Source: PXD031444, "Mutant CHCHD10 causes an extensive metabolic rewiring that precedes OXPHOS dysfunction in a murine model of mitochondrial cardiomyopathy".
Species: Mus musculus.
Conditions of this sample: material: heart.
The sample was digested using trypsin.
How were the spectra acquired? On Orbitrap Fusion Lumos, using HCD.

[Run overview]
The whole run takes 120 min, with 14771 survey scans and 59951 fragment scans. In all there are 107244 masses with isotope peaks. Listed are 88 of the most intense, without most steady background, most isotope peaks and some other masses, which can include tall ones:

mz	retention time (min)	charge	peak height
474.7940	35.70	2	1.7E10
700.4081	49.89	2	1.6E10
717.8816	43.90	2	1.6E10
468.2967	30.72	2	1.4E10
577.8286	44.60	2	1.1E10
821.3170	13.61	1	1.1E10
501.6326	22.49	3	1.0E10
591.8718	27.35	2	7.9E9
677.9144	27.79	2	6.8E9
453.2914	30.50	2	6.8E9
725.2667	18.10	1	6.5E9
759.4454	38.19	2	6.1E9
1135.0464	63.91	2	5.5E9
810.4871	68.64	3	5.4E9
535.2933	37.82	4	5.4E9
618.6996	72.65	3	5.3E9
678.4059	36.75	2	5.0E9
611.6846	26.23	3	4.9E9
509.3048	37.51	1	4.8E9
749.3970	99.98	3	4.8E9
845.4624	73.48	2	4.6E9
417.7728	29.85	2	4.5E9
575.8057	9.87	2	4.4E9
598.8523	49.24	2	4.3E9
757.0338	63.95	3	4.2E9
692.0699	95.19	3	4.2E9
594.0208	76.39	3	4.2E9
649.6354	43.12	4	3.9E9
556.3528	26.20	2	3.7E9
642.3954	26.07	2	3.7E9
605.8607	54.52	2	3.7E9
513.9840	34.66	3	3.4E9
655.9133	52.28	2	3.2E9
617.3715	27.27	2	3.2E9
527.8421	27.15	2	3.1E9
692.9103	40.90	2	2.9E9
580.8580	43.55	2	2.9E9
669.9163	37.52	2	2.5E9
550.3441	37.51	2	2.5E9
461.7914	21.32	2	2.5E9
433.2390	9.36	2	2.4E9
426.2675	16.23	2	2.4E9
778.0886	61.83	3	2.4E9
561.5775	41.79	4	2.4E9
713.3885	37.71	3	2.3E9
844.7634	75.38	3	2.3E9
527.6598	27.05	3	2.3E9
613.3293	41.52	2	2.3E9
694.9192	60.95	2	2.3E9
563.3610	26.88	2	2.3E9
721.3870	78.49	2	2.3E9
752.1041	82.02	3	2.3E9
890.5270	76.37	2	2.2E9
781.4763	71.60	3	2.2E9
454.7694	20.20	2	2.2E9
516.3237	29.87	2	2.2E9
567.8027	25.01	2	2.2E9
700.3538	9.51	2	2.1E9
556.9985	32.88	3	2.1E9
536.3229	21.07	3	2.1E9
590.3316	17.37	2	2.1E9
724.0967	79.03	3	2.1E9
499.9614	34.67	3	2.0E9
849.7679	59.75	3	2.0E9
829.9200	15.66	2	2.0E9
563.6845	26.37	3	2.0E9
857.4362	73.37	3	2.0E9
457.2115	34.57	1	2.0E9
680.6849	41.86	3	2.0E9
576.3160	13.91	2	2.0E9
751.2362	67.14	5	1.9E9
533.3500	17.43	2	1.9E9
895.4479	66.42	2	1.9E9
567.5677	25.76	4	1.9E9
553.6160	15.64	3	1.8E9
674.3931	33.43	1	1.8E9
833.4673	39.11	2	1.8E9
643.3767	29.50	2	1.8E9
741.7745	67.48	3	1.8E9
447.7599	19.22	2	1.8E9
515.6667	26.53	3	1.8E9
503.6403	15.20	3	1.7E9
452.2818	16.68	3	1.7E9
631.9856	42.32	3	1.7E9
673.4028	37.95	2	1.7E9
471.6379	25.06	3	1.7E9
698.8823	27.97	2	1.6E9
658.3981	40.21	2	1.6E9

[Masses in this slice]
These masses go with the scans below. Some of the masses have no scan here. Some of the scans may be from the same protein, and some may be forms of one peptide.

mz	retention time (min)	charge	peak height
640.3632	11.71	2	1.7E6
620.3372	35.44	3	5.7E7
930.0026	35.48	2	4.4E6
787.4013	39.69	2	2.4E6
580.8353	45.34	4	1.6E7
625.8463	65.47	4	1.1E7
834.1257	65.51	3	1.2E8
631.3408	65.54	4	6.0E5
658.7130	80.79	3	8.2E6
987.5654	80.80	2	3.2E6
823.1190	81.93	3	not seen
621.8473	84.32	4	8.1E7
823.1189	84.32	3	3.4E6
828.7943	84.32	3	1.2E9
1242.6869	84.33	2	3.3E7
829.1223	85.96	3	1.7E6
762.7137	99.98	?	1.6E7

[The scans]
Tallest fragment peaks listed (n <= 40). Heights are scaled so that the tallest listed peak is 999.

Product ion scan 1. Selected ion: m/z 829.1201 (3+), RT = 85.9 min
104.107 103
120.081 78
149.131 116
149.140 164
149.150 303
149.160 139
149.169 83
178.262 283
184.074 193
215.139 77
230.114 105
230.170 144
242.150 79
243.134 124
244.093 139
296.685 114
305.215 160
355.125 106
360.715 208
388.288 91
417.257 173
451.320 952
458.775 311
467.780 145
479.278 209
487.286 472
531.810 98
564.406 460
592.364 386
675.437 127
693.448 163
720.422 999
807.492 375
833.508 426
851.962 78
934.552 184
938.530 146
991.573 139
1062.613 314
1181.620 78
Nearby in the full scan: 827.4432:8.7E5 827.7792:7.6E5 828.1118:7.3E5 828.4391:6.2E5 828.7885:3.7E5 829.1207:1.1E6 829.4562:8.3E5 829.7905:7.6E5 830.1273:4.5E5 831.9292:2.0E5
Peaks accounted for: 720.422 = b4 | 451.320 = y1 | 564.406 = y2 | 833.508 = b5 | 592.364 = b3 | 807.492 = y4 | 1062.613 = b8 | 479.278 = b2 | 934.552 = b6 | 693.448 = y3 | 305.215 = intact tag | 938.530 = y5 | 991.573 = b7 | 244.093 = internal-DQ | 675.437 = y3-H2O | 243.134 = internal-LE | 230.114 = internal-TGA | 242.150 = internal-IQ | 1181.620 = y7 | 215.139 = internal-IT
Peptide call: (+304.21)-SSIQITGALEDQMNQ(+0.98)LK(+304.21), probability 85%; else (+304.21)-SSIQITGALEDQMN(+0.98)QLK(+304.21), probability 10%
The doubt is over which residue is modified.
From: Alpha-actinin-2 (Actn2, Q9JI91)

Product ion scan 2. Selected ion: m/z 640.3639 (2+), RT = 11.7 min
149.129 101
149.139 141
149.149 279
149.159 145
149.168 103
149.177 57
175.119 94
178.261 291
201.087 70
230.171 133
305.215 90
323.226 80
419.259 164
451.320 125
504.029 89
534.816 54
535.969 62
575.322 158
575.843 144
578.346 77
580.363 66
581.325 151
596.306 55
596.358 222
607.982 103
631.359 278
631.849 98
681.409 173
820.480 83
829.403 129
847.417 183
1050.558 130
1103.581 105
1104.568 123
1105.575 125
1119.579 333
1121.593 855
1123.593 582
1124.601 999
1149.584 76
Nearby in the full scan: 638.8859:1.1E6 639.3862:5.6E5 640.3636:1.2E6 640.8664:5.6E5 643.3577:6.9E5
Peaks accounted for: 631.359 = prec-H2O^2+ | 681.409 = y3 | 419.259 = y4^2+ | 575.843 = y7^2+ | 829.403 = b7 | 451.320 = y1 | 631.849 = prec-NH3^2+ | 305.215 = intact tag | 820.480 = y4-NH3 | 201.087 = b2 | 580.363 = y2
Peptide call: EALERTEK(+304.21), probability 99%
From: Alpha-actinin-2 (Actn2, Q9JI91) (or a close relative)

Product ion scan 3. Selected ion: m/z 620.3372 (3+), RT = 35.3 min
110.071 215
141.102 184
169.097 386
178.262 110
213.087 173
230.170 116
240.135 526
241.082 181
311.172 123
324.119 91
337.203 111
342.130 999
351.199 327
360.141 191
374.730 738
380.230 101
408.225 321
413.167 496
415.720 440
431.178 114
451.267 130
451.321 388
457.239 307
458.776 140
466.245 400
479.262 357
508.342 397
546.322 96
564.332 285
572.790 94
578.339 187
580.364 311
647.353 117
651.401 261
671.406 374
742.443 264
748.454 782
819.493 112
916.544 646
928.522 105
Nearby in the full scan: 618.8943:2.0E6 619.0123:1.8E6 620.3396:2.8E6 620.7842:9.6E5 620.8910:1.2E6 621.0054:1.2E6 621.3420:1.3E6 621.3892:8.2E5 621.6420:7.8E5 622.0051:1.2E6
Peaks accounted for: 415.720 = b5^2+ | 466.245 = b6^2+ | 508.342 = y2 | 451.321 = y1 | 671.406 = y3 | 351.199 = b4^2+ | 457.239 = b6-H2O^2+ | 564.332 = b3 | 742.443 = y4 | 110.071 = imm H | 928.522 = y5 | 546.322 = b3-H2O
Peptide call: (+304.21)-ASTHETWAYGK(+304.21), probability 99%
From: Alpha-actinin-2 (Actn2, Q9JI91)

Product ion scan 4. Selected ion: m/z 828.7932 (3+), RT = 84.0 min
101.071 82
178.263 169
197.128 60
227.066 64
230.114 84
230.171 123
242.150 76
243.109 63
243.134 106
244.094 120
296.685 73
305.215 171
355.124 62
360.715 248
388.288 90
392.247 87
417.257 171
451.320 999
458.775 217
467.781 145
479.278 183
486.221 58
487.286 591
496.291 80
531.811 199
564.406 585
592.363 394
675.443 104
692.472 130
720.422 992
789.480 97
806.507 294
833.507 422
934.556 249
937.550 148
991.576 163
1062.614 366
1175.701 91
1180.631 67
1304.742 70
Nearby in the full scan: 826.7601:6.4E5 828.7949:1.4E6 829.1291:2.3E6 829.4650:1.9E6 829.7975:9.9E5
Compared with scan 1, the neutral mass is about 0.98 Da lighter. The peaks in common include scan 1's b3, b4, b5, b6, b7, b8, y1 and y2. Shifted by that mass: that scan's y4 to 806.507, y5 to 937.550, y7 to 1180.631.
Peaks accounted for: 451.320 = y1 | 720.422 = b4 | 564.406 = y2 | 833.507 = b5 | 592.363 = b3 | 1062.614 = b8 | 806.507 = y4 | 934.556 = b6 | 479.278 = b2 | 305.215 = intact tag | 991.576 = b7 | 937.550 = y5 | 244.094 = internal-DQ | 243.134 = internal-LE | 675.443 = y3-NH3 | 789.480 = y4-NH3 | 1175.701 = b9 | 392.247 = b1 | 230.114 = internal-TGA | 101.071 = imm Q | 242.150 = internal-IQ | 1304.742 = b10 | 1180.631 = y7 | 243.109 = internal-NQ | 486.221 = internal-LEDQ
Peptide call: (+304.21)-SSIQITGALEDQMNQLK(+304.21), probability 99%
From: Alpha-actinin-2 (Actn2, Q9JI91)

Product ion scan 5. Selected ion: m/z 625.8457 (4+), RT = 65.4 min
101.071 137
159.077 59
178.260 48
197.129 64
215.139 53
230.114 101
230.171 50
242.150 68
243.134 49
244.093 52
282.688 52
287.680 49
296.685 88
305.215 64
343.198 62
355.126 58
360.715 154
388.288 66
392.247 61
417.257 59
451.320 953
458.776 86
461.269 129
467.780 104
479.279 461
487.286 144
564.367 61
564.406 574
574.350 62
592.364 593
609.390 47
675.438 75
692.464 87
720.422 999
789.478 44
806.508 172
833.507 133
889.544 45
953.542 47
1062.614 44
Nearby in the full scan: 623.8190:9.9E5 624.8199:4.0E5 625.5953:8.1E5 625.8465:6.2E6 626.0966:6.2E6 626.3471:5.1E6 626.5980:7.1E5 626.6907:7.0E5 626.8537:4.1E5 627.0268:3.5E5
Relative to scan 4, this peptide measures about 16.00 Da heavier. The peaks in common include that scan's b2, b3, b4, b5, b8, y1, y2 and y4. Moved by the same mass: that scan's y5 to 953.542.
Peaks accounted for: 720.422 = b4 | 451.320 = y1 | 592.364 = b3 | 564.406 = y2 | 479.279 = b2 | 806.508 = y4 | 101.071 = imm Q | 833.507 = b5 | 461.269 = b2-H2O | 230.114 = internal-TGA | 692.464 = y3 | 675.438 = y3-NH3 | 242.150 = internal-IQ | 305.215 = intact tag | 197.129 = internal-IT-H2O | 574.350 = b3-H2O | 343.198 = internal-QIT | 564.367 = a3 | 392.247 = b1 | 159.077 = internal-TG | 215.139 = internal-IT | 244.093 = internal-DQ | 243.134 = internal-LE | 953.542 = y5 | 889.544 = y5-CH4SO | 1062.614 = b8 | 789.478 = y4-NH3
Peptide call: (+304.21)-SSIQITGALEDQM(+15.99)NQLK(+304.21), probability 99%
From: Alpha-actinin-2 (Actn2, Q9JI91)

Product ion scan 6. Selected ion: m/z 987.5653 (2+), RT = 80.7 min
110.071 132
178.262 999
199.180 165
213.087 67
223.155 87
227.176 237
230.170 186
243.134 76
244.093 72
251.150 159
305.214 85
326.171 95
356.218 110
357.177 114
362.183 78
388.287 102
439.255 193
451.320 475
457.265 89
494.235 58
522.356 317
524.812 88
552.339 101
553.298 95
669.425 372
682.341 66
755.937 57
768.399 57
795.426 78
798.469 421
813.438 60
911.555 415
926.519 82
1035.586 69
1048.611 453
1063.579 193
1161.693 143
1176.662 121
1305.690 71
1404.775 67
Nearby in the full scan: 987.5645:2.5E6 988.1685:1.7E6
Peaks accounted for: 451.320 = y1 | 1048.611 = y6 | 798.469 = y4 | 911.555 = y5 | 669.425 = y3 | 522.356 = y2 | 227.176 = b2 | 439.255 = b4-H2O | 1063.579 = b9 | 199.180 = a2 | 251.150 = internal-LH | 1161.693 = y7 | 110.071 = imm H | 1176.662 = b10 | 357.177 = internal-IDQ | 356.218 = b3 | 552.339 = b5-H2O | 457.265 = b4 | 223.155 = internal-LH-CO | 305.214 = intact tag | 926.519 = b8 | 795.426 = b7-H2O | 243.134 = internal-LE | 244.093 = internal-DQ | 1035.586 = a9 | 1404.775 = y9 | 813.438 = b7 | 494.235 = internal-DQLH
Peptide call: LLETIDQLHLEFAK(+304.21), probability 99%
From: Alpha-actinin-2 (Actn2, Q9JI91)

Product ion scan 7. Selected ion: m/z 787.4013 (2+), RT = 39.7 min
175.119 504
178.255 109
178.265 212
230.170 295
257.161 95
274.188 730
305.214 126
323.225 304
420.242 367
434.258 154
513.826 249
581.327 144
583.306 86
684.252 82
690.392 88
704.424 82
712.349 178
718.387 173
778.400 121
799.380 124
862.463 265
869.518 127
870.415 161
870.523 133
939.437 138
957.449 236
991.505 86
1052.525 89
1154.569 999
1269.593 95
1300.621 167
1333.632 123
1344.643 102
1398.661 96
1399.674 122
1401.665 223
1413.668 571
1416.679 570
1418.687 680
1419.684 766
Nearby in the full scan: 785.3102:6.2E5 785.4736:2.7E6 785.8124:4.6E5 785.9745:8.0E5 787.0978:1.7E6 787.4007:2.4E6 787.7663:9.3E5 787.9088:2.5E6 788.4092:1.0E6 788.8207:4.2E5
Peaks accounted for: 1154.569 = y10 | 274.188 = y2 | 175.119 = y1 | 420.242 = b1 | 862.463 = y8 | 957.449 = b6 | 712.349 = b3 | 1300.621 = b9 | 870.415 = b5 | 939.437 = b6-H2O | 305.214 = intact tag | 799.380 = b4 | 778.400 = prec-H2O^2+ | 257.161 = y2-NH3 | 1052.525 = b7-H2O | 583.306 = b2 | 991.505 = y9
Peptide call: (+304.21)-DYESASLTEVR, probability 90%
From: Alpha-actinin-2 (Actn2, Q9JI91)

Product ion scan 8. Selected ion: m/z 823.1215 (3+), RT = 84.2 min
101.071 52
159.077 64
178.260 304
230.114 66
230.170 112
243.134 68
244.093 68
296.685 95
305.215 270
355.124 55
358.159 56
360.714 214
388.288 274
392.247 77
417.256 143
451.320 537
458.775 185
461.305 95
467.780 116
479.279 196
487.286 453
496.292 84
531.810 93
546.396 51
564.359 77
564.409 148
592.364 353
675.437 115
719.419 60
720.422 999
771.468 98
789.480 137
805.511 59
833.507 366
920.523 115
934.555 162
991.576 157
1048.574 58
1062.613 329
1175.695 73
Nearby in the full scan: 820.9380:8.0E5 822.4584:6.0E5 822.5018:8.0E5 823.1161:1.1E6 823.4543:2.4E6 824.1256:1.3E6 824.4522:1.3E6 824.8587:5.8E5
Peaks accounted for: 720.422 = b4 | 451.320 = y1 | 833.507 = b5 | 592.364 = b3 | 1062.613 = b8 | 305.215 = intact tag | 479.279 = b2 | 934.555 = b6 | 991.576 = b7 | 564.409 = y2 | 789.480 = y4 | 675.437 = y3-NH3 | 920.523 = y5 | 771.468 = y4-H2O | 392.247 = b1 | 1175.695 = b9 | 244.093 = internal-DQ | 243.134 = internal-LE | 230.114 = internal-TGA | 159.077 = internal-TG | 805.511 = a5 | 1048.574 = y6 | 358.159 = internal-LED | 101.071 = imm Q | 546.396 = y2-H2O
Peptide call: (+304.21)-SSIQITGALEDQMN(-17.03)QLK(+304.21), probability 40%; else (+304.21)-SSIQITGALEDQMNQ(-17.03)LK(+304.21), probability 30%; else anything else, probability 30%
The doubt is over which residue is modified.
From: Alpha-actinin-2 (Actn2, Q9JI91), if the peptide is right

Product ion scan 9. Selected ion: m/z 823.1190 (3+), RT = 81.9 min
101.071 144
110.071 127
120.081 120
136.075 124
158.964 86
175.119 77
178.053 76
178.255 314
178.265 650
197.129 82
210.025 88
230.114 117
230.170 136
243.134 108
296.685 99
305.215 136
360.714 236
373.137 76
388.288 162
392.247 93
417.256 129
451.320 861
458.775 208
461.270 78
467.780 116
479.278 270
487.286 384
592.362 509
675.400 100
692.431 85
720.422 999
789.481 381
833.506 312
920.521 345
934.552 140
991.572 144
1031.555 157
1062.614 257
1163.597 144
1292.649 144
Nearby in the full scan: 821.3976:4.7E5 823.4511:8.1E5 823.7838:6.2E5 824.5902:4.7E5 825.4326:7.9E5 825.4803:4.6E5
Peaks accounted for: 720.422 = b4 | 451.320 = y1 | 592.362 = b3 | 789.481 = y4 | 920.521 = y5 | 833.506 = b5 | 479.278 = b2 | 1062.614 = b8 | 1031.555 = y6-NH3 | 101.071 = imm Q | 1292.649 = y8 | 991.572 = b7 | 1163.597 = y7 | 934.552 = b6 | 305.215 = intact tag | 230.114 = internal-TGA | 243.134 = internal-LE | 392.247 = b1 | 692.431 = a4 | 461.270 = b2-H2O | 373.137 = internal-EDQ
Peptide call: (+304.21)-SSIQITGALEDQMN(-17.03)QLK(+304.21), probability 45%; else (+304.21)-SSIQITGALEDQMNQ(-17.03)LK(+304.21), probability 30%; else anything else, probability 25%
The doubt is over which residue is modified.
From: Alpha-actinin-2 (Actn2, Q9JI91), if the peptide is right

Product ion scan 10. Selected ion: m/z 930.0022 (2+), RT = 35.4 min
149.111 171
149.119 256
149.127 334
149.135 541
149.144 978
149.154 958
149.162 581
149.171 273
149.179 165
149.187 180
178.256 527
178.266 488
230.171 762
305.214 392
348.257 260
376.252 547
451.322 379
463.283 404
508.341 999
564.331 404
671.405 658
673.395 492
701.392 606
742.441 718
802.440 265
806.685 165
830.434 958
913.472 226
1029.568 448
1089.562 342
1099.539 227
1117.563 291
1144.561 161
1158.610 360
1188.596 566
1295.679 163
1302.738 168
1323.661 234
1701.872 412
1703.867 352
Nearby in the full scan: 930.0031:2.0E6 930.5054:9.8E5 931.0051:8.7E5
The same neutral mass as scan 3, in a different charge state and at about the same time. The peaks in common include that scan's b3, y1, y2, y3 and y4.
Peaks accounted for: 508.341 = y2 | 830.434 = b5 | 742.441 = y4 | 671.405 = y3 | 701.392 = b4 | 1188.596 = b8 | 376.252 = b1 | 673.395 = a4 | 1029.568 = y6 | 463.283 = b2 | 564.331 = b3 | 305.214 = intact tag | 451.322 = y1 | 1158.610 = y7 | 1089.562 = a7 | 1117.563 = b7 | 802.440 = a5 | 348.257 = a1 | 1099.539 = b7-H2O | 913.472 = b6-H2O | 1295.679 = y8
Peptide call: (+304.21)-ASTHETWAYGK(+304.21), probability 99%
From: Alpha-actinin-2 (Actn2, Q9JI91)

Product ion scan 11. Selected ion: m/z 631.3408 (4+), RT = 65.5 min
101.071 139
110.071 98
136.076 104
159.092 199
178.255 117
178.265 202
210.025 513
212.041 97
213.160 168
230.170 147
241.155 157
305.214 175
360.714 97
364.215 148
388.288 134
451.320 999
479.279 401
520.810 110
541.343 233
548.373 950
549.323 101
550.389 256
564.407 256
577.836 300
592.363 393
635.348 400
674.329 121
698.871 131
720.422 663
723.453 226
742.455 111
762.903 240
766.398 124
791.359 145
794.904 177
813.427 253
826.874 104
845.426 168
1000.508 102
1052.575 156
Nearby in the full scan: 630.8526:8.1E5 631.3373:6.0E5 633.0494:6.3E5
Against scan 5, the neutral mass is about 21.98 Da heavier. The peaks in common include that scan's b2, b3, b4, y1 and y2.
Peaks accounted for: 451.320 = y1 | 720.422 = b4 | 479.279 = b2 | 592.363 = b3 | 564.407 = y2 | 813.427 = y12-CH4SO^2+ | 762.903 = y11-CH4SO^2+ | 794.904 = y11^2+ | 305.214 = intact tag | 845.426 = y12^2+ | 101.071 = imm Q | 766.398 = y10^2+ | 674.329 = y8^2+
Peptide call: (+304.21)-SSIQITGALEDQM(+15.99)NQLK(+304.21) with a sodium ion in place of a proton (+21.982 Da); the site is not settled, probability 90%
From: Alpha-actinin-2 (Actn2, Q9JI91)

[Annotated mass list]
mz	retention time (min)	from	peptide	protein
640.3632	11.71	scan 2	EALERTEK(+304.21)	Actn2 (or a close relative)
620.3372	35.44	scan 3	(+304.21)-ASTHETWAYGK(+304.21)	Actn2
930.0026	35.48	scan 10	(+304.21)-ASTHETWAYGK(+304.21)	Actn2
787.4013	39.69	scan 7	(+304.21)-DYESASLTEVR	Actn2
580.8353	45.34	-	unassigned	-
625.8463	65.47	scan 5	(+304.21)-SSIQITGALEDQM(+15.99)NQLK(+304.21)	Actn2
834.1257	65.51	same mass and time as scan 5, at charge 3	(+304.21)-SSIQITGALEDQM(+15.99)NQLK(+304.21)	Actn2
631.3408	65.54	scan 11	(+304.21)-SSIQITGALEDQM(+15.99)NQLK(+304.21) and a sodium ion in place of a proton (+21.982 Da), position not fixed by the fragments	Actn2
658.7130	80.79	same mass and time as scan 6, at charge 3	LLETIDQLHLEFAK(+304.21)	Actn2
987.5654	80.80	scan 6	LLETIDQLHLEFAK(+304.21)	Actn2
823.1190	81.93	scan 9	(+304.21)-SSIQITGALEDQMN(-17.03)QLK(+304.21) (only a guess)	Actn2, if the peptide is right
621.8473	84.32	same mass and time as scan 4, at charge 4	(+304.21)-SSIQITGALEDQMNQLK(+304.21)	Actn2
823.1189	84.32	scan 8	(+304.21)-SSIQITGALEDQMN(-17.03)QLK(+304.21) (only a guess)	Actn2, if the peptide is right
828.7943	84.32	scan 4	(+304.21)-SSIQITGALEDQMNQLK(+304.21)	Actn2
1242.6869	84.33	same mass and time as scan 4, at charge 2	(+304.21)-SSIQITGALEDQMNQLK(+304.21)	Actn2
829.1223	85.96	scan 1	(+304.21)-SSIQITGALEDQMNQ(+0.98)LK(+304.21) (site uncertain)	Actn2
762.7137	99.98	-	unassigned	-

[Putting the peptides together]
- Scans 1, 2, 3, 4, 5, 6, 7, 10 and 11: 5 peptides of Alpha-actinin-2 (Actn2, Q9JI91). These scans cover residues 410-420, 428-438, 502-523 and 663-679 of its 894 residues. 1 of the peptides could also come from a close relative. Scans 8 and 9 may belong here too.